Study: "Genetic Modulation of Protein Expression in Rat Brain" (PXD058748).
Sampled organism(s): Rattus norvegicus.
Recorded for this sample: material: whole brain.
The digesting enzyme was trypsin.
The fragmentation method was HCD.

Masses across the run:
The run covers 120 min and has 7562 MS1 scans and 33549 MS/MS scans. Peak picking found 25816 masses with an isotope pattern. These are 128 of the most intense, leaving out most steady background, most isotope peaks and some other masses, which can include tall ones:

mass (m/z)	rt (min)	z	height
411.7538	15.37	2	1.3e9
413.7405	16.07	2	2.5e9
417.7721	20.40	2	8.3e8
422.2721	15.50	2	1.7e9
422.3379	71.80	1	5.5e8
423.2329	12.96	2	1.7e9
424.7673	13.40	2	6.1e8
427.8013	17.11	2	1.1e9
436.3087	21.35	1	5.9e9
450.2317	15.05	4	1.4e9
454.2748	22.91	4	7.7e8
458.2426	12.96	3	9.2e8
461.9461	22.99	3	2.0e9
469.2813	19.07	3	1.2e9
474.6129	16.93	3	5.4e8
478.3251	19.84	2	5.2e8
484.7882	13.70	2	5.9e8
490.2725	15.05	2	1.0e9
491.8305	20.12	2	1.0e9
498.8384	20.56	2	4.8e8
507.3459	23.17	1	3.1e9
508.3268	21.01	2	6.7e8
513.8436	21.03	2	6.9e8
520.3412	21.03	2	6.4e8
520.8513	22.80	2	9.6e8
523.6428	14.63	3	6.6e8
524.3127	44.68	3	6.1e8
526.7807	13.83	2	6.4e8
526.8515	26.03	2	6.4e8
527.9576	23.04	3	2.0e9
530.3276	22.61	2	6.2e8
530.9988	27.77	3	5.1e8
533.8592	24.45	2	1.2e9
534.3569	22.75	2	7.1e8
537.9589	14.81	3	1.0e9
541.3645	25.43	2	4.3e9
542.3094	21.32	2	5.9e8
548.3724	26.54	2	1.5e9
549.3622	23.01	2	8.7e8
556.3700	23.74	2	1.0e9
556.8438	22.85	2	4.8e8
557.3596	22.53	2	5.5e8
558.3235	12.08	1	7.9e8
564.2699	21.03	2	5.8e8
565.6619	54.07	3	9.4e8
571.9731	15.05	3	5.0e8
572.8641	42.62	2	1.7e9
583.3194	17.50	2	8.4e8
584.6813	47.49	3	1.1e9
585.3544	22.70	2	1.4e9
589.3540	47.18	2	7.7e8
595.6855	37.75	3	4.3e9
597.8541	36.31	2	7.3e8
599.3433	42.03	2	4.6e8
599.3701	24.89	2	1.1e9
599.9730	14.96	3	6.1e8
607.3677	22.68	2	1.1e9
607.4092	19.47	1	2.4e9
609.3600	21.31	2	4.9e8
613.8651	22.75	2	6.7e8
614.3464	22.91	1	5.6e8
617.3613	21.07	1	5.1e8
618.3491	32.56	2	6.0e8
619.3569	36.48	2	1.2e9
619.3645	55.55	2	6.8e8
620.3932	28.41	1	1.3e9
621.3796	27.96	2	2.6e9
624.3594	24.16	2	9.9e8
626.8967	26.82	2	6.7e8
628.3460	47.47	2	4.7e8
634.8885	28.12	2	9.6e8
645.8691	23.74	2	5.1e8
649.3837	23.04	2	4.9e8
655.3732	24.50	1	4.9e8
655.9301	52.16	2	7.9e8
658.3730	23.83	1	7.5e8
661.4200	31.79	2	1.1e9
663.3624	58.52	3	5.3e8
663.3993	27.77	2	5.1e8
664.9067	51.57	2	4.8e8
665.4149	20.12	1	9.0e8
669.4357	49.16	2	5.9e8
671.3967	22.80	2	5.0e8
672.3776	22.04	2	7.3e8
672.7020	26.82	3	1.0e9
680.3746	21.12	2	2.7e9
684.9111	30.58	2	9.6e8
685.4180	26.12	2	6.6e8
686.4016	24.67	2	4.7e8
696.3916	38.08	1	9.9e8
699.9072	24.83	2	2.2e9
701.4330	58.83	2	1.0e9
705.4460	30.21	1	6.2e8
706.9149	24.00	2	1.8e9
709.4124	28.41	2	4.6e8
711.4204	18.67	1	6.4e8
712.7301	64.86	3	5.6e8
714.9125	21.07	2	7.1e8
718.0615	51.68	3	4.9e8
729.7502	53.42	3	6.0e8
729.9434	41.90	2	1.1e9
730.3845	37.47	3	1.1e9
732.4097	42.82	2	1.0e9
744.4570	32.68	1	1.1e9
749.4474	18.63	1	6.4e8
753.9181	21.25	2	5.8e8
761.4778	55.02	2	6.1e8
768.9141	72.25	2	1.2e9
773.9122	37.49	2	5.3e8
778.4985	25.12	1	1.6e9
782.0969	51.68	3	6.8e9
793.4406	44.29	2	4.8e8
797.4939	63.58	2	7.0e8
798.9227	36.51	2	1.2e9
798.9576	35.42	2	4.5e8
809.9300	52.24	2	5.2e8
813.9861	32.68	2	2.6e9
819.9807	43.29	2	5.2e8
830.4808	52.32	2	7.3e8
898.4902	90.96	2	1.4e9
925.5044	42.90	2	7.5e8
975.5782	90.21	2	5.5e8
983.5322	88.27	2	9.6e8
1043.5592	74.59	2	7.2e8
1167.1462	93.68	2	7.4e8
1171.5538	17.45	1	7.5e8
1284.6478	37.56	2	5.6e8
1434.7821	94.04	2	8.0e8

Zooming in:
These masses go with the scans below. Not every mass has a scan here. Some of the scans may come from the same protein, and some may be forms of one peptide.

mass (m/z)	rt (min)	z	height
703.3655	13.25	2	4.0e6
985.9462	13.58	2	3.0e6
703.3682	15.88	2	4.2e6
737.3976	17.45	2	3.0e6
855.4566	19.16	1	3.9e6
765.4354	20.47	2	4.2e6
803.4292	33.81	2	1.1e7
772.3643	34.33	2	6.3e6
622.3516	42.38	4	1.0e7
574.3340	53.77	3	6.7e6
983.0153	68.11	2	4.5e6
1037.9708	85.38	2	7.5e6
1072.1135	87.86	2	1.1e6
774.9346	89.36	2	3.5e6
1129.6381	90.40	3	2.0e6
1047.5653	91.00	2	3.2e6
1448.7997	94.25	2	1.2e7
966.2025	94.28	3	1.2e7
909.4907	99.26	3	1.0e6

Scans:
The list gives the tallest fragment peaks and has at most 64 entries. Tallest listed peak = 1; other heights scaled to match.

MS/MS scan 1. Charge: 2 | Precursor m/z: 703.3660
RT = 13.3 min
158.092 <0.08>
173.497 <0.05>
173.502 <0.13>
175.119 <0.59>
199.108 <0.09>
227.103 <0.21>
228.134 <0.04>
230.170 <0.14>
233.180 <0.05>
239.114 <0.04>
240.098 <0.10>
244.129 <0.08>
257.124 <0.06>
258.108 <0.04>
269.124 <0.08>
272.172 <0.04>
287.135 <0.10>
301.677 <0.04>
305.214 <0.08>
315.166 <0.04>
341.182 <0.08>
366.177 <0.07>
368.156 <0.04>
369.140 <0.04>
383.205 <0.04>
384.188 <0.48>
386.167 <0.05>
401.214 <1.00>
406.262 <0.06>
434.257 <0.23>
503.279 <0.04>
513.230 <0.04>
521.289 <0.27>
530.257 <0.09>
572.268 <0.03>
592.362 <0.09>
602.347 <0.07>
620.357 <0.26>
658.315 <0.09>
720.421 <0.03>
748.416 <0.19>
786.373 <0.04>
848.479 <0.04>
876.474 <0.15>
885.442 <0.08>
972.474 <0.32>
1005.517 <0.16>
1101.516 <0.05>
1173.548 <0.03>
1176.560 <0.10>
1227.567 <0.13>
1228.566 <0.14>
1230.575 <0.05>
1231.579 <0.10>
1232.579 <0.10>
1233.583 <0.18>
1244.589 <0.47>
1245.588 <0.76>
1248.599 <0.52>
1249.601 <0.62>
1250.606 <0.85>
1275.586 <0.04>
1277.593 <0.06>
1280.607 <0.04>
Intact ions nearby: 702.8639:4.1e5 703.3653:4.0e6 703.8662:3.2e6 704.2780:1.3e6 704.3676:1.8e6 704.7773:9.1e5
Peak annotations:
m/z 175.12: y1 +R
m/z 401.21: y3 +PE
m/z 530.26: y4 +E
m/z 658.32: y5 +Q
m/z 786.37: y6 +Q
m/z 885.44: y7 +V
m/z 972.47: y8 +S
m/z 434.26: b1 +[TMTpro]-E
m/z 521.29: b2 +S
m/z 620.36: b3 +V
m/z 748.42: b4 +Q
m/z 876.47: b5 +Q
m/z 1005.52: b6 +E
m/z 158.09: y1-NH3
m/z 287.14: y2-NH3
m/z 383.21: y3-H2O
m/z 384.19: y3-NH3
m/z 513.23: y4-NH3
m/z 503.28: b2-H2O
m/z 602.35: b3-H2O
m/z 406.26: a1
m/z 592.36: a3
m/z 720.42: a4
m/z 848.48: a5
m/z 199.11: int EP-CO
m/z 227.10: int EP
m/z 228.13: int VQ
m/z 240.10: int QE-H2O
m/z 257.12: int QQ
m/z 258.11: int QE
m/z 315.17: int SVQ
m/z 368.16: int QQE-H2O
m/z 386.17: int QQE
m/z 305.21: intact tag
Best hit: [TMTpro]-ESVQQEPER (prob. 0.99)
Source protein: Ubiquitin-conjugating enzyme E2E 2 (Ube2e2, A0ABK0LL26)

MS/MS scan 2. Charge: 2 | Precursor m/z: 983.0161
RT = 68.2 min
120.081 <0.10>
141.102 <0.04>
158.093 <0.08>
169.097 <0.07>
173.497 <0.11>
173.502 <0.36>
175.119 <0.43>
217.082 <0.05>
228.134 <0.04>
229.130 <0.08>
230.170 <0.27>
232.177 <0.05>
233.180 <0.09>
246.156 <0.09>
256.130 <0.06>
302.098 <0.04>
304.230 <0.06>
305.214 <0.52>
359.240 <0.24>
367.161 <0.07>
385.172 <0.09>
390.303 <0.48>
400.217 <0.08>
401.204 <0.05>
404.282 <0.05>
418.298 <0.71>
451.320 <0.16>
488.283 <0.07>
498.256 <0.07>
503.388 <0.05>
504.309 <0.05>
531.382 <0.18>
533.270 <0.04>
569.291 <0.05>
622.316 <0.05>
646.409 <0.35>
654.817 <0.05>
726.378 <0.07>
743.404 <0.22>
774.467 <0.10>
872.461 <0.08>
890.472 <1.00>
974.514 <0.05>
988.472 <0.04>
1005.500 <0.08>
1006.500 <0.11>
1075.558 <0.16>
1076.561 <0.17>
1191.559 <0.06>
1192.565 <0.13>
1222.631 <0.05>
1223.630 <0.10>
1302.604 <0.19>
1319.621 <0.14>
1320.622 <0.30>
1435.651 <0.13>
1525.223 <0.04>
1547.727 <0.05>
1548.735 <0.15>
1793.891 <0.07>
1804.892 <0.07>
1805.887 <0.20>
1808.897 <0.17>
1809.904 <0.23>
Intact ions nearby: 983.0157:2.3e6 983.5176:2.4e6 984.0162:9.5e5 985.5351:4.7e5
Peak annotations:
m/z 175.12: y1 +R
m/z 246.16: y2 +A
m/z 359.24: y3 +L
m/z 488.28: y4 +E
m/z 743.40: y7 +PAS
m/z 890.47: y8 +F
m/z 1005.50: y9 +D
m/z 1191.56: y11 +GE
m/z 1319.62: y12 +Q
m/z 1547.73: y14 +LD
m/z 418.30: b1 +[TMTpro]-I
m/z 531.38: b2 +L
m/z 646.41: b3 +D
m/z 774.47: b4 +Q
m/z 1075.56: b7 +GED
m/z 1222.63: b8 +F
m/z 158.09: y1-NH3
m/z 229.13: y2-NH3
m/z 726.38: y7-NH3
m/z 872.46: y8-H2O
m/z 988.47: y9-NH3
m/z 1302.60: y12-NH3
m/z 390.30: a1
m/z 503.39: a2
m/z 141.10: int PA-CO
m/z 169.10: int PA
m/z 217.08: int SE
m/z 256.13: int PAS
m/z 302.10: int GED
m/z 385.17: int PASE
m/z 401.20: int ASEL
m/z 498.26: int PASEL
m/z 569.29: int PASELA
m/z 120.08: imm F
m/z 305.21: intact tag
m/z 1076.56: b7 isotope
Best hit: [TMTpro]-ILDQGEDFPASELAR (prob. 0.99)
Source protein: Endoplasmic reticulum resident protein 29 (Erp29, P52555)

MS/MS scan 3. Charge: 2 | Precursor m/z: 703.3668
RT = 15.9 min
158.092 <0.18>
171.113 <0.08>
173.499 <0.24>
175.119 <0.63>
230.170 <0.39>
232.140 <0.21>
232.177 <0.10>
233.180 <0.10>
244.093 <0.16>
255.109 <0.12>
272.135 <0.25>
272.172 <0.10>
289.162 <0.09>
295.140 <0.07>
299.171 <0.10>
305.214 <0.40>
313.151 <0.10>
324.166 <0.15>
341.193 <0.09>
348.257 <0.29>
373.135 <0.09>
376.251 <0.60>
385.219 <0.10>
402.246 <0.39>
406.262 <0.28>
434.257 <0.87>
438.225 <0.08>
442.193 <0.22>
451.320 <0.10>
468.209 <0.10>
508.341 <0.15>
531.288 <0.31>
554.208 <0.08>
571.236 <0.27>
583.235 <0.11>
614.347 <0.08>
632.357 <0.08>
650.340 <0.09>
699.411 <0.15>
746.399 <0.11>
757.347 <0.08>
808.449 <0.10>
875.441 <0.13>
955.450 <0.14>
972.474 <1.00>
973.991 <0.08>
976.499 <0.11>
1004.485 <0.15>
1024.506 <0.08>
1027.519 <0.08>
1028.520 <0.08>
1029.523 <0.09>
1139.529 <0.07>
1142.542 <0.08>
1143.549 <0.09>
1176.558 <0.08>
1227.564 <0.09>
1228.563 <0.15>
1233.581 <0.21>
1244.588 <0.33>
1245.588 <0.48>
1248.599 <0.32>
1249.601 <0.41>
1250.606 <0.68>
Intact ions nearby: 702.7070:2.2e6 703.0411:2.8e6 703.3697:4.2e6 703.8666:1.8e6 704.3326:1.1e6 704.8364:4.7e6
Peak annotations:
m/z 175.12: y1 +R
m/z 289.16: y2 +N
m/z 402.25: y3 +L
m/z 531.29: y4 +E
m/z 972.47: y8
m/z 434.26: b1 +[TMTpro]-E
m/z 632.36: b3 +PT
m/z 746.40: b4 +N
m/z 875.44: b5 +E
m/z 1004.49: b6 +E
m/z 158.09: y1-NH3
m/z 272.14: y2-NH3
m/z 385.22: y3-NH3
m/z 757.35: y6-NH3
m/z 955.45: y8-NH3
m/z 614.35: b3-H2O
m/z 406.26: a1
m/z 295.14: int PTN-H2O
m/z 313.15: int PTN
m/z 373.14: int NEE
m/z 442.19: int PTNE
m/z 571.24: int PTNEE
m/z 305.21: intact tag
Best hit: [TMTpro]-EPTNEELNR (prob. 0.99)
Source protein: Nucleolar protein 6 (Nol6, A0A0G2QC27)

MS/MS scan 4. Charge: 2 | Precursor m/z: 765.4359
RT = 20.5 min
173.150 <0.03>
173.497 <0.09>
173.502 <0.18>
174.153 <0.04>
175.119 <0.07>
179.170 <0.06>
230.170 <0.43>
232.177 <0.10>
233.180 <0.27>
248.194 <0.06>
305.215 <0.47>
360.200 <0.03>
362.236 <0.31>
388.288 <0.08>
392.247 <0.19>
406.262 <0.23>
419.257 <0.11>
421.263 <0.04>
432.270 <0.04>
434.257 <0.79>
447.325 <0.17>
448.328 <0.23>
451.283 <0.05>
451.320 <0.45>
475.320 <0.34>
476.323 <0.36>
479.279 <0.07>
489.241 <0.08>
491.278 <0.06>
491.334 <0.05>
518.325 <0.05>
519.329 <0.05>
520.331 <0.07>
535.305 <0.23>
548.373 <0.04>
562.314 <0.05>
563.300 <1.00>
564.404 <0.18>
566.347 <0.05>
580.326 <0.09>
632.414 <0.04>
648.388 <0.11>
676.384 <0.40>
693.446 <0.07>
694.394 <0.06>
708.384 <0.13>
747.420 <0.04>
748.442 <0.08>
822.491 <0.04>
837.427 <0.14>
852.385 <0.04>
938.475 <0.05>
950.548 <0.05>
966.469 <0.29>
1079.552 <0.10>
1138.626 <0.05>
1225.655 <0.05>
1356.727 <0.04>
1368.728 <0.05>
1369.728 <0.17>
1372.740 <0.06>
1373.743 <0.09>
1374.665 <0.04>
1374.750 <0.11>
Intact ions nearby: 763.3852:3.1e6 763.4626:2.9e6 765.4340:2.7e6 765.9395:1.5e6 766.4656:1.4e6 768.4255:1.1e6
Peak annotations:
m/z 451.32: y1 +K[TMTpro]
m/z 564.40: y2 +I
m/z 693.45: y3 +E
m/z 822.49: y4 +E
m/z 950.55: y5 +Q
m/z 1138.63: y7 +ST
m/z 392.25: b1 +[TMTpro]-S
m/z 479.28: b2 +S
m/z 580.33: b3 +T
m/z 708.38: b4 +Q
m/z 837.43: b5 +E
m/z 966.47: b6 +E
m/z 1079.55: b7 +I
m/z 562.31: b3-H2O
m/z 451.28: a2
m/z 938.48: a6
m/z 305.22: intact tag
Best hit: [TMTpro]-SSTQEEIK[TMTpro] (prob. 0.99)
Source protein: Cofilin 2, muscle (Predicted), isoform CRA_b (Cfl2, A6HBL2)

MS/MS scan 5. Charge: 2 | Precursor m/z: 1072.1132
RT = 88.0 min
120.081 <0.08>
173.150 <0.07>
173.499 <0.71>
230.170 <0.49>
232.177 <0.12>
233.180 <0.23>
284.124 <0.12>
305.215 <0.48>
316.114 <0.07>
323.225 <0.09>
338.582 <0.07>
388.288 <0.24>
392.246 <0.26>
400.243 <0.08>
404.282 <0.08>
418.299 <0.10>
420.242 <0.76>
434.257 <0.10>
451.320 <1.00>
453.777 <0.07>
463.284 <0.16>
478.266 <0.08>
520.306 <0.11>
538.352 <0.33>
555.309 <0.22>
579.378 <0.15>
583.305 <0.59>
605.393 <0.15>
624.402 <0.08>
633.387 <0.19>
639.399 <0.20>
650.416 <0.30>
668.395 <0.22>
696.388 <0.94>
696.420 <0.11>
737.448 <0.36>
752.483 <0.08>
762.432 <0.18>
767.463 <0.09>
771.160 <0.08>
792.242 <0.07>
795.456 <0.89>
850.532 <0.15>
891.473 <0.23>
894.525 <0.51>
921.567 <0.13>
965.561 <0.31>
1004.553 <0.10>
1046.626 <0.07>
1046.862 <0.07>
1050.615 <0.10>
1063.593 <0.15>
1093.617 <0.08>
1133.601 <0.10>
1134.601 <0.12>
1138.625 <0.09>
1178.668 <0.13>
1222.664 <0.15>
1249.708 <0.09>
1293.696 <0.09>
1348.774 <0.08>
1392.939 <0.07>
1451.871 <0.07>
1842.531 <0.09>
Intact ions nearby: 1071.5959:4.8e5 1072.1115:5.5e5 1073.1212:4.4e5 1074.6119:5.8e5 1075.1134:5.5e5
Peak annotations:
m/z 451.32: y1 +K[TMTpro]
m/z 579.38: y2 +Q
m/z 650.42: y3 +A
m/z 737.45: y4 +S
m/z 850.53: y5 +L
m/z 921.57: y6 +A
m/z 1050.62: y7 +E
m/z 1178.67: y8 +Q
m/z 1249.71: y9 +A
m/z 1348.77: y10 +V
m/z 420.24: b1 +[TMTpro]-D
m/z 583.31: b2 +Y
m/z 696.39: b3 +L
m/z 795.46: b4 +V
m/z 894.53: b5 +V
m/z 965.56: b6 +A
m/z 1093.62: b7 +Q
m/z 1222.66: b8 +E
m/z 1293.70: b9 +A
m/z 633.39: y3-NH3
m/z 392.25: a1
m/z 555.31: a2
m/z 668.40: a3
m/z 767.46: a4
m/z 1063.59: p-NH3++
m/z 305.22: intact tag
Best hit: [TMTpro]-DYLVVAQEALSAQK[TMTpro] (prob. 0.99)
Source protein: WW and C2 domain containing 1 (Wwc1, A0ABK0L144)
Another precursor seems to contribute: [TMTpro]-SAGLEEIEQELTSK[TMTpro], charge 2, m/z 1071.59; its peaks: b2 463.28, b3 520.31, y2 538.35, y3 639.40, y4 752.48, b5 762.43, b6 891.47, b7 1004.55, b8 1133.60, y7 1138.63

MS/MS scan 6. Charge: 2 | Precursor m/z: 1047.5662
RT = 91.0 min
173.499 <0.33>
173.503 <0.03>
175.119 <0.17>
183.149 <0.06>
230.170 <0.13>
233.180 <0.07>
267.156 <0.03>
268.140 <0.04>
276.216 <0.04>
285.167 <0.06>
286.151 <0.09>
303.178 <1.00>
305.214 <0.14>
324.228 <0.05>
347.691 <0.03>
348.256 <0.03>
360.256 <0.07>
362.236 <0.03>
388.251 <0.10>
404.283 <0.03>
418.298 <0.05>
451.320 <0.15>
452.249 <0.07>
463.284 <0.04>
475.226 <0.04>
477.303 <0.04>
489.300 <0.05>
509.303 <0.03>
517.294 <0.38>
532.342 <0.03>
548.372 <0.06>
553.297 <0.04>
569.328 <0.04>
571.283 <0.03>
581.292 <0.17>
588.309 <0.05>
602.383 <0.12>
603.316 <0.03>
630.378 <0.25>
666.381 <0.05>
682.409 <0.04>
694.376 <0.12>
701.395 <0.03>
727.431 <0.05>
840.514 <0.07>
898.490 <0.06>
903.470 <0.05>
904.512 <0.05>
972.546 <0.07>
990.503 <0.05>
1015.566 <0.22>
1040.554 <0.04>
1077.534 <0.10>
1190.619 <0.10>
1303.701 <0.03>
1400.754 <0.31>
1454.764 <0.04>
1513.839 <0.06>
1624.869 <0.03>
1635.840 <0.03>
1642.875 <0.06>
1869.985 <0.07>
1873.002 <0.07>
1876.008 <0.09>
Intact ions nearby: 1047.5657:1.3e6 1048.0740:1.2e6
Peak annotations:
m/z 175.12: y1 +R
m/z 303.18: y2 +Q
m/z 475.23: y4 +GD
m/z 588.31: y5 +I
m/z 701.40: y6 +L
m/z 903.47: y8 +AM
m/z 990.50: y9 +S
m/z 1077.53: y10 +S
m/z 1190.62: y11 +I
m/z 1303.70: y12 +I
m/z 1400.75: y13 +P
m/z 1513.84: y14 +L
m/z 1642.88: y15 +E
m/z 452.25: b1 +[TMTpro]-M[Oxidation]
m/z 581.29: b2 +E
m/z 694.38: b3 +L
m/z 904.51: b5 +PI
m/z 285.17: y2-H2O
m/z 286.15: y2-NH3
m/z 571.28: y5-NH3
m/z 1624.87: y15-H2O
m/z 517.29: b2-CH4SO
m/z 630.38: b3-CH4SO
m/z 727.43: b4-CH4SO
m/z 840.51: b5-CH4SO
m/z 553.30: a2
m/z 666.38: a3
m/z 1015.57: p-CH4SO++
m/z 324.23: int LPI
m/z 569.33: int PIISSA
m/z 305.21: intact tag
Best hit: [TMTpro]-M[Oxidation]ELPIISSAMLIGDQR (prob. 0.99)
Source protein: Long-chain-fatty-acid--CoA ligase ACSBG1 (Acsbg1, Q924N5)

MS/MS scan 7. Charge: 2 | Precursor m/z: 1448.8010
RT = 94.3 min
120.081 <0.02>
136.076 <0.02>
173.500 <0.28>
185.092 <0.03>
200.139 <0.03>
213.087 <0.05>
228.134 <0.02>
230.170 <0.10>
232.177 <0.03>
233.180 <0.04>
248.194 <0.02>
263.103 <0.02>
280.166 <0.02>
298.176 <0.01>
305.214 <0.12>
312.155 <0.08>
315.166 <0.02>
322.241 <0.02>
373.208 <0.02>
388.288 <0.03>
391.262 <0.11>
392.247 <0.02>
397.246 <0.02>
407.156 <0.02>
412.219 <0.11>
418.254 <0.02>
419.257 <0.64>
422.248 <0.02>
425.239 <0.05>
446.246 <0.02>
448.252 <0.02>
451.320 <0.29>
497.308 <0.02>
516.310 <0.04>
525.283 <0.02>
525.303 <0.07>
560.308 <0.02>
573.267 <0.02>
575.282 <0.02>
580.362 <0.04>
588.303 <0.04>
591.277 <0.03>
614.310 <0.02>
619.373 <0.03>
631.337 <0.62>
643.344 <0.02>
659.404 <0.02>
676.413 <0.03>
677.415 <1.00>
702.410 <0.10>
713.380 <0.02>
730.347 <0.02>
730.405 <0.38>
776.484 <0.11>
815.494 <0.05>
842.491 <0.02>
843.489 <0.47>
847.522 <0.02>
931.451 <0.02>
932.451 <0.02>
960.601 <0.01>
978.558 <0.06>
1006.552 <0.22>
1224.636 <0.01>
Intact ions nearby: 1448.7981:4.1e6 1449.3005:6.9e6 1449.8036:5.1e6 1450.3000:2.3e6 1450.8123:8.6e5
Peak annotations:
m/z 451.32: y1 +K[TMTpro]
m/z 580.36: y2 +E
m/z 677.42: y3 +P
m/z 776.48: y4 +V
m/z 847.52: y5 +A
m/z 960.60: y6 +L
m/z 419.26: b1 +[TMTpro]-N
m/z 516.31: b2 +P
m/z 631.34: b3 +D
m/z 730.41: b4 +V
m/z 843.49: b5 +L
m/z 1006.55: b6 +Y
m/z 659.40: y3-H2O
m/z 614.31: b3-NH3
m/z 713.38: b4-NH3
m/z 391.26: a1
m/z 702.41: a4
m/z 815.49: a5
m/z 978.56: a6
m/z 185.09: int PS
m/z 200.14: int LN-CO
m/z 213.09: int PD
m/z 228.13: int LN
m/z 263.10: int FD
m/z 280.17: int PSL-H2O
m/z 298.18: int PSL
m/z 312.16: int PDV
m/z 315.17: int SLN
m/z 407.16: int GSFD
m/z 412.22: int PSLN
m/z 425.24: int PDVL
m/z 525.30: int PSLNI
m/z 588.30: int PDVLY
m/z 120.08: imm F
m/z 136.08: imm Y
m/z 305.21: intact tag
Best hit: [TMTpro]-NPDVLYPSLNIGSFDLAVPEK[TMTpro] (prob. 0.99)
Source protein: Alpha-1,3/1,6-mannosyltransferase ALG2 (Alg2, A6KJG8)

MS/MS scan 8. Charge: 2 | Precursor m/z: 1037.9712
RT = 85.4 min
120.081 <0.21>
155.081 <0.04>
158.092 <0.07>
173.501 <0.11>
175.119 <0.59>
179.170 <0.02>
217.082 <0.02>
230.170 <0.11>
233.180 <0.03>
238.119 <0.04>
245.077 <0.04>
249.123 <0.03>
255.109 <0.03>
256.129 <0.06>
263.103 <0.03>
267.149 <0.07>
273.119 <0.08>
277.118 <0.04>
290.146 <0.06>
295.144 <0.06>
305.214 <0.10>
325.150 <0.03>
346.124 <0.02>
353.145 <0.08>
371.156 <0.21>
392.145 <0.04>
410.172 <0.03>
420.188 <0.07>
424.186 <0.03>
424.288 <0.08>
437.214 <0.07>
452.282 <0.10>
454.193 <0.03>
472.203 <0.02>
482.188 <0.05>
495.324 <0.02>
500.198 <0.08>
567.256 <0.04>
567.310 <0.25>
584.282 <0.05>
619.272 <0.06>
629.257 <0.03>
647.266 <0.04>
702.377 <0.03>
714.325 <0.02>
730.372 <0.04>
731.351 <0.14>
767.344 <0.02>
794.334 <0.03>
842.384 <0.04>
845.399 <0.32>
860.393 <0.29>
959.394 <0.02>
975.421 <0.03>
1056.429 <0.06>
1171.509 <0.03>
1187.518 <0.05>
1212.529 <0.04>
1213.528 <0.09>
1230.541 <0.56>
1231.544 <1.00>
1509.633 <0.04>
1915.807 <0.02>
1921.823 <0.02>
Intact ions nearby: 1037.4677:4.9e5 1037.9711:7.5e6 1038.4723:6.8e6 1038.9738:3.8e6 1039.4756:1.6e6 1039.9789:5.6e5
Peak annotations:
m/z 175.12: y1 +R
m/z 290.15: y2 +D
m/z 437.21: y3 +F
m/z 584.28: y4 +F
m/z 731.35: y5 +F
m/z 860.39: y6 +E
m/z 975.42: y7 +D
m/z 1230.54: y10 +PGT
m/z 452.28: b1 +[TMTpro]-F
m/z 567.31: b2 +D
m/z 730.37: b3 +Y
m/z 845.40: b4 +D
m/z 158.09: y1-NH3
m/z 273.12: y2-NH3
m/z 420.19: y3-NH3
m/z 714.33: y5-NH3
m/z 842.38: y6-H2O
m/z 1212.53: y10-H2O
m/z 424.29: a1
m/z 702.38: a3
m/z 155.08: int PG
m/z 217.08: int TD
m/z 238.12: int PGT-H2O
m/z 245.08: int DE
m/z 249.12: int EF-CO
m/z 256.13: int PGT
m/z 263.10: int FD
m/z 267.15: int FF-CO
m/z 277.12: int EF
m/z 295.14: int FF
m/z 346.12: int TDE
m/z 371.16: int DPGT
m/z 392.15: int DEF
m/z 410.17: int FFD
m/z 424.19: int EFF
m/z 500.20: int PGTDE
m/z 647.27: int PGTDEF
m/z 120.08: imm F
m/z 305.21: intact tag
Best hit: [TMTpro]-FDYDPGTDEFFFDR (prob. 0.99)
Source protein: Voltage-gated potassium channel KCNC3 (Kcnc3, Q01956)

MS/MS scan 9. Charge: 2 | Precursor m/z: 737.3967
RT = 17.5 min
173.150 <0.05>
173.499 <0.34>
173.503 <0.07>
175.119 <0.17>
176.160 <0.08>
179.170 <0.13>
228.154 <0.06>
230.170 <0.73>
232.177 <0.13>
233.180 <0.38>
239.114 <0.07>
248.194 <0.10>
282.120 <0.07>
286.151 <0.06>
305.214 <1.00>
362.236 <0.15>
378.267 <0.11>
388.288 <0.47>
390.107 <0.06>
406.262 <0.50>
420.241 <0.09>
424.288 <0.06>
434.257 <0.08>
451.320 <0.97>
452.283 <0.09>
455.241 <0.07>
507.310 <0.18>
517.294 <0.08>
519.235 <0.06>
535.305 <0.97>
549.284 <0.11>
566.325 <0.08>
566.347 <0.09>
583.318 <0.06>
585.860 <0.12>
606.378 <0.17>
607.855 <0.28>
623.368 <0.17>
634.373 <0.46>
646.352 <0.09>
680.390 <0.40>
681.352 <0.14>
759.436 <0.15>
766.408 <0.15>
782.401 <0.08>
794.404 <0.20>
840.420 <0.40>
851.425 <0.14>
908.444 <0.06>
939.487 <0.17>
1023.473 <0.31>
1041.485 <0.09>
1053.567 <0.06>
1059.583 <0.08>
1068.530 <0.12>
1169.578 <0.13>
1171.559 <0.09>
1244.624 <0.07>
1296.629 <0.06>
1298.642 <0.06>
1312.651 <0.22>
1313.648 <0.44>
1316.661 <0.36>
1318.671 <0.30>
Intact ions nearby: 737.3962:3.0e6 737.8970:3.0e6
Peak annotations:
m/z 451.32: y1 +K[TMTpro]
m/z 566.35: y2 +D
m/z 623.37: y3 +G
m/z 680.39: y4 +G
m/z 840.42: y5 +C[Carbamidomethyl]
m/z 939.49: y6 +V
m/z 1068.53: y7 +E
m/z 406.26: b1 +[TMTpro]-T
m/z 535.31: b2 +E
m/z 634.37: b3 +V
m/z 794.40: b4 +C[Carbamidomethyl]
m/z 851.43: b5 +G
m/z 908.44: b6 +G
m/z 1023.47: b7 +D
m/z 517.29: b2-H2O
m/z 378.27: a1
m/z 507.31: a2
m/z 606.38: a3
m/z 766.41: a4
m/z 390.11: int C[Carbamidomethyl]GGD
m/z 305.21: intact tag
Best hit: [TMTpro]-TEVC[Carbamidomethyl]GGDK[TMTpro] (prob. 0.99)
Source protein: Insulin-like growth factor 1 receptor (Igf1r, P24062)

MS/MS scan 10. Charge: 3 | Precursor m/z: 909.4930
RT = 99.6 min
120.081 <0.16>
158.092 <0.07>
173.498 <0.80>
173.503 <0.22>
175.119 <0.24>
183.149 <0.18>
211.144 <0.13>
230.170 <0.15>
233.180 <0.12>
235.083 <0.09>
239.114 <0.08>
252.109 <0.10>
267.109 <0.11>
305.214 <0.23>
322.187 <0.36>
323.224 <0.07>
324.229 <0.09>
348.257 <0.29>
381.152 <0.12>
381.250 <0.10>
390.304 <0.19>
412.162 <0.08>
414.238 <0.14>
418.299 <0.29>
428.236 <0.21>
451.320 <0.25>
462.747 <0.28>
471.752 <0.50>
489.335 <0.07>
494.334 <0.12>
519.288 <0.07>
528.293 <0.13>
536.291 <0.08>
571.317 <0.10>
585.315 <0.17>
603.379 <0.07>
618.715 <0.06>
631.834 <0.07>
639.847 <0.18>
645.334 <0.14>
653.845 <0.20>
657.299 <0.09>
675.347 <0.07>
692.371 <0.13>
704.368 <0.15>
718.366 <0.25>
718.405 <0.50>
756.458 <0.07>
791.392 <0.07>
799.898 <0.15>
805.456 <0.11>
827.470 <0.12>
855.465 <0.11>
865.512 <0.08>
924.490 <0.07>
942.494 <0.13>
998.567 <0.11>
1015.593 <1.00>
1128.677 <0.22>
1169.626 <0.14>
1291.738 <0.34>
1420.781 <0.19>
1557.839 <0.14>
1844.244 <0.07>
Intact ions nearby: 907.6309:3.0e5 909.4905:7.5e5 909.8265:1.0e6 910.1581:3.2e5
Peak annotations:
m/z 175.12: y1 +R
m/z 322.19: y2 +F
m/z 692.37: y6
m/z 805.46: y7 +L
m/z 1015.59: y9 +PI
m/z 1128.68: y10 +L
m/z 1291.74: y11 +Y
m/z 1420.78: y12 +E
m/z 1557.84: y13 +H
m/z 418.30: b1 +[TMTpro]-I
m/z 489.34: b2 +A
m/z 603.38: b3 +N
m/z 718.41: b4 +D
m/z 855.47: b5 +H
m/z 428.24: b5++
m/z 942.49: b6 +S
m/z 471.75: b6++
m/z 528.29: b7++ +L
m/z 1169.63: b8 +N
m/z 585.32: b8++
m/z 653.85: b9++ +H
m/z 718.37: b10++ +E
m/z 799.90: b11++ +Y
m/z 158.09: y1-NH3
m/z 675.35: y6-NH3
m/z 998.57: y9-NH3
m/z 924.49: b6-H2O
m/z 462.75: b6-H2O++
m/z 519.29: b7-H2O++
m/z 645.33: b9-NH3++
m/z 390.30: a1
m/z 827.47: a5
m/z 183.15: int LP-CO
m/z 211.14: int LP
m/z 239.11: int HE-CO
m/z 252.11: int NH
m/z 267.11: int HE
m/z 324.23: int LPI
m/z 381.15: int NHE
m/z 381.25: int PILG
m/z 494.33: int PILGL
m/z 120.08: imm F
m/z 305.21: intact tag
Best hit: [TMTpro]-IANDHSLNHEYLPILGLAEFR (prob. 0.99)
Source protein: Aspartate aminotransferase, cytoplasmic (Got1, P13221)

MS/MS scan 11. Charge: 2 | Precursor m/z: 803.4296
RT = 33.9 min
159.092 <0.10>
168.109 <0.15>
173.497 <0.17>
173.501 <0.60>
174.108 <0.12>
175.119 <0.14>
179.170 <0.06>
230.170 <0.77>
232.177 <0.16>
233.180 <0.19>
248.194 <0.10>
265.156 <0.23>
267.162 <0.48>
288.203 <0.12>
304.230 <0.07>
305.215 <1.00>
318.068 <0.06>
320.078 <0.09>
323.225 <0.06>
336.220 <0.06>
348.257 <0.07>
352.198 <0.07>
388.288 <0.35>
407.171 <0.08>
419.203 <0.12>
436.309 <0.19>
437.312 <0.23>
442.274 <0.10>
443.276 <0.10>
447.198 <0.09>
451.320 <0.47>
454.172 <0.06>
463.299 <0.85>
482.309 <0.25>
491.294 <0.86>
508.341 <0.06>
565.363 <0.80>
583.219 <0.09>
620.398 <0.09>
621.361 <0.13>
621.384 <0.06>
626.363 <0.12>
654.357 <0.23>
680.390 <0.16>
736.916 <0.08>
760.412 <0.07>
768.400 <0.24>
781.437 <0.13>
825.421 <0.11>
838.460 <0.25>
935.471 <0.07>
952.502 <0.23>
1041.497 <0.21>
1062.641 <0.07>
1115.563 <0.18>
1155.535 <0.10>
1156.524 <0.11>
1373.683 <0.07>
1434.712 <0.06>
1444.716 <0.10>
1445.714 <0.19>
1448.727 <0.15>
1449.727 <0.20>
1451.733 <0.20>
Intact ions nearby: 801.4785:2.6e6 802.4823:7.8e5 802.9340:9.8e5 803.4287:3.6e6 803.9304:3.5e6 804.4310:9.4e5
Peak annotations:
m/z 451.32: y1 +K[TMTpro]
m/z 565.36: y2 +N
m/z 680.39: y3 +D
m/z 781.44: y4 +T
m/z 838.46: y5 +G
m/z 952.50: y6 +N
m/z 1115.56: y7 +Y
m/z 491.29: b1 +[TMTpro]-W
m/z 654.36: b2 +Y
m/z 768.40: b3 +N
m/z 825.42: b4 +G
m/z 1041.50: b6 +TD
m/z 1155.54: b7 +N
m/z 935.47: y6-NH3
m/z 463.30: a1
m/z 626.36: a2
m/z 159.09: imm W
m/z 305.22: intact tag
Best hit: [TMTpro]-WYNGTDNK[TMTpro] (prob. 0.99)
Source protein: Aspartate aminotransferase, cytoplasmic (Got1, P13221)

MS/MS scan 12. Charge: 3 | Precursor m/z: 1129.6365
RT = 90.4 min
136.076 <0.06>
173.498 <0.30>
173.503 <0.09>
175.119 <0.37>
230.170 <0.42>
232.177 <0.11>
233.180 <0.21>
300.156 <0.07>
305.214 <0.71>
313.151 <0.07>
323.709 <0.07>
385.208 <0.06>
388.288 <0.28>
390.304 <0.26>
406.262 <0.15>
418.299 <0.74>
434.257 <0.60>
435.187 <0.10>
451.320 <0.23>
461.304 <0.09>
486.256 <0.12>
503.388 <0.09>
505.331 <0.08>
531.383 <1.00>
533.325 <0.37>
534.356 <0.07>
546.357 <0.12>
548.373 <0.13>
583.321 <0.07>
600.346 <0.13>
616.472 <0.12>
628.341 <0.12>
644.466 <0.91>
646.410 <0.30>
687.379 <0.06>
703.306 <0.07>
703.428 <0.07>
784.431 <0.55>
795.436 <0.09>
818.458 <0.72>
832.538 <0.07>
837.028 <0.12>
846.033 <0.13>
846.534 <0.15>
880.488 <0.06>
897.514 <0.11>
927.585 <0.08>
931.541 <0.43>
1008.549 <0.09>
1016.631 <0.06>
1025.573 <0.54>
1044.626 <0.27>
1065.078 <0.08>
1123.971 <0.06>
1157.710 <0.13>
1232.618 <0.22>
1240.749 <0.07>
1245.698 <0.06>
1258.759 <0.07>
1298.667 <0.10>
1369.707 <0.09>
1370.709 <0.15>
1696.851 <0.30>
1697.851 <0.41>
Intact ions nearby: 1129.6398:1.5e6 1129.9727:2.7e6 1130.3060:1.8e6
Peak annotations:
m/z 175.12: y1 +R
m/z 600.35: y5
m/z 687.38: y6 +S
m/z 784.43: y7 +P
m/z 897.51: y8 +L
m/z 1025.57: y9 +Q
m/z 1298.67: y12 +SAD
m/z 1369.71: y13 +A
m/z 1696.85: y16 +PTE
m/z 1065.08: y17++ +K[TMTpro]
m/z 434.26: b1 +[TMTpro]-E
m/z 533.33: b2 +V
m/z 646.41: b3 +L
m/z 703.43: b4 +G
m/z 818.46: b5 +D
m/z 931.54: b6 +L
m/z 1044.63: b7 +L
m/z 1157.71: b8 +L
m/z 1258.76: b9 +T
m/z 846.03: b10++ +K[TMTpro]
m/z 1245.70: b18++
m/z 583.32: y5-NH3
m/z 880.49: y8-NH3
m/z 1008.55: y9-NH3
m/z 1240.75: b9-H2O
m/z 837.03: b10-H2O++
m/z 406.26: a1
m/z 505.33: a2
m/z 1016.63: a7
m/z 1123.97: p-NH3+++
m/z 313.15: int PSQ
m/z 385.21: int VLGD
m/z 534.36: int TK[TMTpro]
m/z 305.21: intact tag
m/z 846.53: b10++ isotope
m/z 1370.71: y13 isotope
m/z 1697.85: y16 isotope
Best hit: [TMTpro]-EVLGDLLLTK[TMTpro]PTEASADQLPSPSQLR (prob. 0.99)
Source protein: 1-phosphatidylinositol 4,5-bisphosphate phosphodiesterase gamma-2 (Plcg2, P24135)

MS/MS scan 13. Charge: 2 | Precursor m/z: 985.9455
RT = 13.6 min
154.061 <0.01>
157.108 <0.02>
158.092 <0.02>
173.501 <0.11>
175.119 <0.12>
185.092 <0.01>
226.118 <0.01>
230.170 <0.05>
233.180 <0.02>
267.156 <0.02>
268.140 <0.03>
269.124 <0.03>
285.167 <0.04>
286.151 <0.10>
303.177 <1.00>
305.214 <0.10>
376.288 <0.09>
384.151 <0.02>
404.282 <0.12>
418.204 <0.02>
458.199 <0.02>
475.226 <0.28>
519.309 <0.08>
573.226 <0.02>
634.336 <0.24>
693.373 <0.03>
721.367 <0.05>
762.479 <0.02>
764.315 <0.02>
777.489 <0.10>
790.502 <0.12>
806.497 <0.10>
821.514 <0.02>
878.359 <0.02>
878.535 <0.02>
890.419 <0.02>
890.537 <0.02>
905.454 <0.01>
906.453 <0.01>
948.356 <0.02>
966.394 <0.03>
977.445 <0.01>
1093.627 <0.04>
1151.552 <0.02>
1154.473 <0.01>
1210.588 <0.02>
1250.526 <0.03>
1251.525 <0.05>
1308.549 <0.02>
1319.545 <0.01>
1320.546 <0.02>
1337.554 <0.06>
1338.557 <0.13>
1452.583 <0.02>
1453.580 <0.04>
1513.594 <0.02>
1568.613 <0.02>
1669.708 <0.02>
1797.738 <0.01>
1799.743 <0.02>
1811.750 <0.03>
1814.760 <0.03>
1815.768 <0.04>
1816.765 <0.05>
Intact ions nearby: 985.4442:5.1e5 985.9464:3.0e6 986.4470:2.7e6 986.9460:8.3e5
Peak annotations:
m/z 175.12: y1 +R
m/z 303.18: y2 +Q
m/z 418.20: y3 +D
m/z 475.23: y4 +G
m/z 764.32: y7 +SSD
m/z 878.36: y9 +GG
m/z 1250.53: y13
m/z 1337.55: y14 +S
m/z 1452.58: y15 +D
m/z 404.28: b1 +[TMTpro]-V
m/z 519.31: b2 +D
m/z 634.34: b3 +D
m/z 721.37: b4 +S
m/z 905.45: b6 +PS
m/z 157.11: y1-H2O
m/z 158.09: y1-NH3
m/z 285.17: y2-H2O
m/z 286.15: y2-NH3
m/z 458.20: y4-NH3
m/z 573.23: y5-NH3
m/z 948.36: y10-NH3
m/z 1319.55: y14-H2O
m/z 376.29: a1
m/z 693.37: a4
m/z 185.09: int SP
m/z 305.21: intact tag
m/z 906.45: b6 isotope
m/z 1320.55: y14-H2O isotope
Best hit: [TMTpro]-VDDSPSTSGGSSDGDQR (prob. 0.99)
Source protein: Ubiquitin-conjugating enzyme E2E 2 (Ube2e2, A0ABK0LL26)

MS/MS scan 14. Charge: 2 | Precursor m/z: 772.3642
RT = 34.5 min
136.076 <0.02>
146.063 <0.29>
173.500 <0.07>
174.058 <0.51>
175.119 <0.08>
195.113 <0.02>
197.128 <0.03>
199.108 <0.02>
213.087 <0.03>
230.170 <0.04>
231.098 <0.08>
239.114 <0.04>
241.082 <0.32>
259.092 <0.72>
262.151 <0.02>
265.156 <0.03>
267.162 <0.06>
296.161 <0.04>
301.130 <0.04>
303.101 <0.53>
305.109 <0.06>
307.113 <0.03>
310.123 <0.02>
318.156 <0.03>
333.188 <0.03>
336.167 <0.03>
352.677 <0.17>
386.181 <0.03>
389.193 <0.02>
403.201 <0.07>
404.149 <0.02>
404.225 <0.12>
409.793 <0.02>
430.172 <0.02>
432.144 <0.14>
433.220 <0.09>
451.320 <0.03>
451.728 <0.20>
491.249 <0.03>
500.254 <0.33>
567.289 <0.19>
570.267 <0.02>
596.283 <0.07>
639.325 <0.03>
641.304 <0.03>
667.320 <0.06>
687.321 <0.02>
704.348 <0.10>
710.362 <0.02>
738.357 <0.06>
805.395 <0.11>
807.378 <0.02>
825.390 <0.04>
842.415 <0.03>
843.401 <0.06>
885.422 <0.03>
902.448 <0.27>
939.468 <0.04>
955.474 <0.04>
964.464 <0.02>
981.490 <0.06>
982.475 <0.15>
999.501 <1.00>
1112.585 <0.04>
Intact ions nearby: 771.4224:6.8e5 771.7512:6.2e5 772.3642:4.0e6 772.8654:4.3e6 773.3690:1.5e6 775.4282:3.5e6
Peak annotations:
m/z 175.12: y1 +R
m/z 262.15: y2 +S
m/z 333.19: y3 +A
m/z 404.23: y4 +A
m/z 567.29: y5 +Y
m/z 704.35: y6 +H
m/z 352.68: y6++
m/z 805.40: y7 +T
m/z 403.20: y7++
m/z 902.45: y8 +P
m/z 451.73: y8++
m/z 999.50: y9 +P
m/z 500.25: y9++
m/z 1112.59: y10 +I
m/z 174.06: b1 +[Acetyl]-M
m/z 303.10: b2 +E
m/z 432.14: b3 +E
m/z 687.32: y6-NH3
m/z 885.42: y8-NH3
m/z 981.49: y9-H2O
m/z 982.48: y9-NH3
m/z 491.25: y9-H2O++
m/z 146.06: a1
m/z 404.15: a3
m/z 195.11: int PP
m/z 199.11: int PT
m/z 231.10: int EE-CO
m/z 239.11: int TH
m/z 241.08: int EE-H2O
m/z 259.09: int EE
m/z 296.16: int PPT
m/z 301.13: int HY
m/z 318.16: int PTH-H2O
m/z 336.17: int PTH
m/z 433.22: int PPTH
m/z 570.27: int PTHYA
m/z 596.28: int PPTHY
m/z 641.30: int PTHYAA
m/z 667.32: int PPTHYA
m/z 136.08: imm Y
Best hit: [Acetyl]-MEEIPPTHYAASR (prob. 0.99)
Source protein: Latexin (Lxn, Q64361)

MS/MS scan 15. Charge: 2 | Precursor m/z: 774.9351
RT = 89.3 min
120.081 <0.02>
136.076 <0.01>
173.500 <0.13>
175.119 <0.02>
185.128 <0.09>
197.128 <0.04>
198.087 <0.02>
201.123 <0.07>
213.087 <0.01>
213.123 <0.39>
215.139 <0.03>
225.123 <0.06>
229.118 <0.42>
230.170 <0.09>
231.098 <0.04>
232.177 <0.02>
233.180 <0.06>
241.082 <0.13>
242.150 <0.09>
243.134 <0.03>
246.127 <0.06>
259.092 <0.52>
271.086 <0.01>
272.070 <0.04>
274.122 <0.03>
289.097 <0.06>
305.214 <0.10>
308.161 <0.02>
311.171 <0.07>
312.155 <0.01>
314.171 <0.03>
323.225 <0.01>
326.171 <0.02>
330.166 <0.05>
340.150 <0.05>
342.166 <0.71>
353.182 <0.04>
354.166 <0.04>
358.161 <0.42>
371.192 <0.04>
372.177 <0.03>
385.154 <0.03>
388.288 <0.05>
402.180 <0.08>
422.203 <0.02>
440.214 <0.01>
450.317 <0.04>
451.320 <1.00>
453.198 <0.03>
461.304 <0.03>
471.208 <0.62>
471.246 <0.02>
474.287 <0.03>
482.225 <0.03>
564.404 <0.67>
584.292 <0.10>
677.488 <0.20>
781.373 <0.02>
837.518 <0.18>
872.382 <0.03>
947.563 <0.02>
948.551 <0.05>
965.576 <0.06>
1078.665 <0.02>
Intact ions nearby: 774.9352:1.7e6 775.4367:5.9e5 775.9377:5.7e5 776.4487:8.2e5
Peak annotations:
m/z 451.32: y1 +K[TMTpro]
m/z 564.40: y2 +I
m/z 677.49: y3 +I
m/z 837.52: y4 +C[Carbamidomethyl]
m/z 965.58: y5 +Q
m/z 1078.67: y6 +L
m/z 213.12: b2 +[Acetyl]-AV
m/z 342.17: b3 +E
m/z 471.21: b4 +E
m/z 584.29: b5 +L
m/z 872.38: b7 +QC[Carbamidomethyl]
m/z 948.55: y5-NH3
m/z 453.20: b4-H2O
m/z 185.13: a2
m/z 314.17: a3
m/z 201.12: int VE-CO
m/z 215.14: int EL-CO
m/z 225.12: int EL-H2O
m/z 229.12: int VE
m/z 231.10: int EE-CO
m/z 241.08: int EE-H2O
m/z 242.15: int LQ
m/z 243.13: int EL
m/z 246.13: int C[Carbamidomethyl]I-CO
m/z 259.09: int EE
m/z 274.12: int C[Carbamidomethyl]I
m/z 289.10: int QC[Carbamidomethyl]
m/z 340.15: int VEE-H2O
m/z 353.18: int ELQ-H2O
m/z 354.17: int EEL-H2O
m/z 358.16: int VEE
m/z 371.19: int ELQ
m/z 372.18: int EEL
m/z 402.18: int LQC[Carbamidomethyl]
m/z 471.25: int VEEL
m/z 305.21: intact tag
Best hit: [Acetyl]-AVEELQC[Carbamidomethyl]IIK[TMTpro] (prob. 0.99)
Source protein: FKBP-associated protein, isoform CRA_a (Glmn, A6KPI8)

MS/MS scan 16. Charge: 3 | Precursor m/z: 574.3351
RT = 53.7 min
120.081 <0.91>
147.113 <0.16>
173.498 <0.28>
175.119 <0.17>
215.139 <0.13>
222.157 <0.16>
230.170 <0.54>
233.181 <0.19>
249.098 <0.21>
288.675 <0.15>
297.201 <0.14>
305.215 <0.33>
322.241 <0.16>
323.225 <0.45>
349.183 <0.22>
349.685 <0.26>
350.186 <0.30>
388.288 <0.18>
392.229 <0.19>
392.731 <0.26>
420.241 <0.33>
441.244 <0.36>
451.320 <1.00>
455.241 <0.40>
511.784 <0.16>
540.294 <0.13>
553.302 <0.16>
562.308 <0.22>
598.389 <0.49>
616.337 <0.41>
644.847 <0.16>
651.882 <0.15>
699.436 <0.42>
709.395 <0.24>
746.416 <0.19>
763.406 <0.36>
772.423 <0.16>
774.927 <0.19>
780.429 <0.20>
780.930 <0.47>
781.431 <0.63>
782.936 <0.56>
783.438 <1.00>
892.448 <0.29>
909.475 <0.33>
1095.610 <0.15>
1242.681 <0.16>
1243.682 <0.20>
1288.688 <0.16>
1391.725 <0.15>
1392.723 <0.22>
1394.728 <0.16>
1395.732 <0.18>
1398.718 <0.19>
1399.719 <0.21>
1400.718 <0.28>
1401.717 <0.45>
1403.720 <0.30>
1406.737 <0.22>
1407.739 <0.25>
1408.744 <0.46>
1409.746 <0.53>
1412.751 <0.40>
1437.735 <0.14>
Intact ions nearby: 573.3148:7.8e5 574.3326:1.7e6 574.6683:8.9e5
Peak annotations:
m/z 451.32: y1 +K[TMTpro]
m/z 598.39: y2 +F
m/z 699.44: y3 +T
m/z 420.24: b1 +[TMTpro]-D
m/z 288.68: b2++ +R
m/z 780.43: b4 +GF
m/z 909.48: b5 +E
m/z 455.24: b5++
m/z 511.78: b6++ +L
m/z 562.31: b7++ +T
m/z 616.34: b3-NH3
m/z 763.41: b4-NH3
m/z 892.45: b5-NH3
m/z 553.30: b7-H2O++
m/z 120.08: imm F
m/z 305.22: intact tag
Best hit: [TMTpro]-DRGFELTFK[TMTpro] (prob. 0.99)
Source protein: Dolichyl-diphosphooligosaccharide--protein glycosyltransferase 48 kDa subunit (Ddost, Q641Y0)

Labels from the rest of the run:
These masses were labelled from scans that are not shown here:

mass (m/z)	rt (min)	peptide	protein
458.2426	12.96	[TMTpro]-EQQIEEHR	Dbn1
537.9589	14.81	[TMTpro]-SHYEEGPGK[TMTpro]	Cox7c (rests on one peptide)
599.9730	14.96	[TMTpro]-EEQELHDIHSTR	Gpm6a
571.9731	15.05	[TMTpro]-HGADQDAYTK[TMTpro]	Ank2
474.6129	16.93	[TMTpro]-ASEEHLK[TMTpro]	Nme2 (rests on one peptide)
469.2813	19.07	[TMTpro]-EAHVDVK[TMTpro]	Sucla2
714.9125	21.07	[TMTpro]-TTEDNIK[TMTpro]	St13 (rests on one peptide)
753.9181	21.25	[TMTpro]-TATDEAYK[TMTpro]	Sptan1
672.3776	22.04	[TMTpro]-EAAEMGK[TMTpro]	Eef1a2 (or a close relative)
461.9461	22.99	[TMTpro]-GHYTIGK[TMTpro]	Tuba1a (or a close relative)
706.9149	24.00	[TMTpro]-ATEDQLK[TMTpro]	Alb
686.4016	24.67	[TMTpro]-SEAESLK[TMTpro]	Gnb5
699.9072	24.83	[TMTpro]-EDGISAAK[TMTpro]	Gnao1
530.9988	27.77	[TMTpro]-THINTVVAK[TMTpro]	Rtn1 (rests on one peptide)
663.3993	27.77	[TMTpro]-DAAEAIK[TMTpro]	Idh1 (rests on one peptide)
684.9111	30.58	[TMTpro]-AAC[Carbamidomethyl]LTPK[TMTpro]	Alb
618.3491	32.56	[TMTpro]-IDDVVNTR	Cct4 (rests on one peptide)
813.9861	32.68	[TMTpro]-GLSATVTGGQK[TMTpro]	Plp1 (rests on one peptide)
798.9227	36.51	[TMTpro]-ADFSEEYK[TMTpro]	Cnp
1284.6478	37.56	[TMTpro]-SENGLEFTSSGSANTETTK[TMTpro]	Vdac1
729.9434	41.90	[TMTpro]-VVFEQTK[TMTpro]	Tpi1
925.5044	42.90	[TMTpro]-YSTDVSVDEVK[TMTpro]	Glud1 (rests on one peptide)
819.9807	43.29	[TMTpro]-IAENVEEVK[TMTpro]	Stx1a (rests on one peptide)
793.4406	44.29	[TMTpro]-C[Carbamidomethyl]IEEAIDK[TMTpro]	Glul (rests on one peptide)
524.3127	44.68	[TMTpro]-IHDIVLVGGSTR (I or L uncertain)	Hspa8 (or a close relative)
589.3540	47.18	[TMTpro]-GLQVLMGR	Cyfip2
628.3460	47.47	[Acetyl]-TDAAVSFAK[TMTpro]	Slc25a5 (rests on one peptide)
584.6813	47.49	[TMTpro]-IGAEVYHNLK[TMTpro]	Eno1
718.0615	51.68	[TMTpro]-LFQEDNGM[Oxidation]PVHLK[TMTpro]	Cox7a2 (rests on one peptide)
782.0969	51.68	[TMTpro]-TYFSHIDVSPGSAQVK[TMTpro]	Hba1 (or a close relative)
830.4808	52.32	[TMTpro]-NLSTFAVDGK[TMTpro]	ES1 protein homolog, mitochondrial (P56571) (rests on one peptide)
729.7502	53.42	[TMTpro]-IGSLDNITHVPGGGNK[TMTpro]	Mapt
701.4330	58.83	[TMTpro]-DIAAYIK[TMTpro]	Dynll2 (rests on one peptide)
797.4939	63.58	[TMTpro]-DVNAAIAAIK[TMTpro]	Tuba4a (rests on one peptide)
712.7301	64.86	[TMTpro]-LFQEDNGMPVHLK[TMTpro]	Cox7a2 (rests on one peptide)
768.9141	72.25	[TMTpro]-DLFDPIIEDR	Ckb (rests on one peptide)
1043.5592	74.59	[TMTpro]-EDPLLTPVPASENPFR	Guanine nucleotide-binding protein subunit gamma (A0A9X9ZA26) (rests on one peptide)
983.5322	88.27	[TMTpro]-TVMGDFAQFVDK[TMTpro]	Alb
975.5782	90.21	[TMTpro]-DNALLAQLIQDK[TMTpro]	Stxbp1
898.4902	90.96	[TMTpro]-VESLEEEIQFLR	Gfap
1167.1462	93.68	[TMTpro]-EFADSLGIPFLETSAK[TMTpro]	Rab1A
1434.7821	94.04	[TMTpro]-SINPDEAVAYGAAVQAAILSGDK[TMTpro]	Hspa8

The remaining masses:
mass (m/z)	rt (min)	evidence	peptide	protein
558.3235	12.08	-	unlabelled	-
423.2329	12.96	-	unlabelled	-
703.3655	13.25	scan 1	[TMTpro]-ESVQQEPER	Ube2e2
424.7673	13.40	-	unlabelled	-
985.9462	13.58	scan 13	[TMTpro]-VDDSPSTSGGSSDGDQR	Ube2e2
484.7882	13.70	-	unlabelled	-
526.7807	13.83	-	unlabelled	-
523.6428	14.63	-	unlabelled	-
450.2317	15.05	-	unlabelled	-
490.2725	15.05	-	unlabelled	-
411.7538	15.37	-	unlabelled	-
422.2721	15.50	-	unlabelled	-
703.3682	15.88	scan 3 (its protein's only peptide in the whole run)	[TMTpro]-EPTNEELNR	Nol6 (rests on one peptide)
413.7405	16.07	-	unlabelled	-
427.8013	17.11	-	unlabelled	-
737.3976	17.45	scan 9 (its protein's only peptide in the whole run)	[TMTpro]-TEVC[Carbamidomethyl]GGDK[TMTpro]	Igf1r (rests on one peptide)
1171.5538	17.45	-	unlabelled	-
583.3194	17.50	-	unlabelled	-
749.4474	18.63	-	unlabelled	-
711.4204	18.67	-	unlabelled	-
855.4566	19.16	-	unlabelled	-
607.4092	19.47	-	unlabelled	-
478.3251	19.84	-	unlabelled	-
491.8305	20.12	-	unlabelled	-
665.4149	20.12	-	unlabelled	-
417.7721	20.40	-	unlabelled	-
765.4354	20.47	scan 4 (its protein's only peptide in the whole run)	[TMTpro]-SSTQEEIK[TMTpro]	Cfl2 (rests on one peptide)
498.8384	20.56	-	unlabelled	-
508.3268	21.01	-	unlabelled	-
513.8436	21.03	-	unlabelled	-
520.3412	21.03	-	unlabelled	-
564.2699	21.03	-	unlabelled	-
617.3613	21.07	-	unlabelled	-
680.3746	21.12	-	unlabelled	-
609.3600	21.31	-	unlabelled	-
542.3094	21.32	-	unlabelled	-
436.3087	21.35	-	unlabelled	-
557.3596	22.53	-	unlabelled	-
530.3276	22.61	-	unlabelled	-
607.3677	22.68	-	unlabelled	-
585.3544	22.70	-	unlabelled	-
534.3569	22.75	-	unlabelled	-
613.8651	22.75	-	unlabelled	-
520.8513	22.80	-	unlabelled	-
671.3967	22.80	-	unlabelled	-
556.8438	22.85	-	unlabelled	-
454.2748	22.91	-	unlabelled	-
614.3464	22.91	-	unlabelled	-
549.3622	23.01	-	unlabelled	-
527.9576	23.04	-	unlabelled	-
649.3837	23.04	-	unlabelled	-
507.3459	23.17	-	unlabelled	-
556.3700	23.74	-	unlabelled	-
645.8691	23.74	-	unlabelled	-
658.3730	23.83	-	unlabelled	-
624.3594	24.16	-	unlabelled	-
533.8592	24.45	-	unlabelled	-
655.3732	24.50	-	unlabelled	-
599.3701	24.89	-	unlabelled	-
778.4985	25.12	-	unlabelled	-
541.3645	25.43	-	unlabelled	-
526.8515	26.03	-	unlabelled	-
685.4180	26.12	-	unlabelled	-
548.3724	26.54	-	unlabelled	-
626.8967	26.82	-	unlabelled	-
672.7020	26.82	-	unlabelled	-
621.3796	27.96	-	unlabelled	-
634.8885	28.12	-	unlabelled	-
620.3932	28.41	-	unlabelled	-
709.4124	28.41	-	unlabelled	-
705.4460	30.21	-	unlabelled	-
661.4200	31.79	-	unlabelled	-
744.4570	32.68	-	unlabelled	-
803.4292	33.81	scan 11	[TMTpro]-WYNGTDNK[TMTpro]	Got1
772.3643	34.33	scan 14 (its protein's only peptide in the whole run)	[Acetyl]-MEEIPPTHYAASR	Lxn (rests on one peptide)
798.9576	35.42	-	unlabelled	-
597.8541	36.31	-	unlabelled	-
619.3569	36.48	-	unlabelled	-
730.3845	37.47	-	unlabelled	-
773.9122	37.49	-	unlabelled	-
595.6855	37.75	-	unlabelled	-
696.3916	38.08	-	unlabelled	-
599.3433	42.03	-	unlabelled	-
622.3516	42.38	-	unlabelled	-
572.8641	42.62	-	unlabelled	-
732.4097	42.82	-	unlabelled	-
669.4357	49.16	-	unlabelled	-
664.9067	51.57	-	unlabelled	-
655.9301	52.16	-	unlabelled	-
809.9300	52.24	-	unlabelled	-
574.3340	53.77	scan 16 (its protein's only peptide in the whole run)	[TMTpro]-DRGFELTFK[TMTpro]	Ddost (rests on one peptide)
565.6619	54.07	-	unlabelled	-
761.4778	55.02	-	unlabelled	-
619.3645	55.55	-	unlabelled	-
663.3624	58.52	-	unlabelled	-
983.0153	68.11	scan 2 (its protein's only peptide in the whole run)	[TMTpro]-ILDQGEDFPASELAR	Erp29 (rests on one peptide)
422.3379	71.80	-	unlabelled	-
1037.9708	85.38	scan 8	[TMTpro]-FDYDPGTDEFFFDR	Kcnc3
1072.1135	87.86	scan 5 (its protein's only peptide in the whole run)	[TMTpro]-DYLVVAQEALSAQK[TMTpro]	Wwc1 (rests on one peptide)
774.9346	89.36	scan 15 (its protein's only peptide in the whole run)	[Acetyl]-AVEELQC[Carbamidomethyl]IIK[TMTpro]	Glmn (rests on one peptide)
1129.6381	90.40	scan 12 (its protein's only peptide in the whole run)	[TMTpro]-EVLGDLLLTK[TMTpro]PTEASADQLPSPSQLR	Plcg2 (rests on one peptide)
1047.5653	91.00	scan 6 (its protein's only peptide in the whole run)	[TMTpro]-M[Oxidation]ELPIISSAMLIGDQR	Acsbg1 (rests on one peptide)
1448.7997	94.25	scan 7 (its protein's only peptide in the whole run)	[TMTpro]-NPDVLYPSLNIGSFDLAVPEK[TMTpro]	Alg2 (rests on one peptide)
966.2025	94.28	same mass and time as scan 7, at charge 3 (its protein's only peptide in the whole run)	[TMTpro]-NPDVLYPSLNIGSFDLAVPEK[TMTpro]	Alg2 (rests on one peptide)
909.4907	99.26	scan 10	[TMTpro]-IANDHSLNHEYLPILGLAEFR	Got1

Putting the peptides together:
- Scans 1 and 13: 2 peptides of Ubiquitin-conjugating enzyme E2E 2 (Ube2e2, A0ABK0LL26). These scans cover residues 8-33 of its 205 residues.
- Scans 10 and 11: 2 peptides of Aspartate aminotransferase, cytoplasmic (Got1, P13221). These scans cover residues 61-81 and 123-130 of its 413 residues.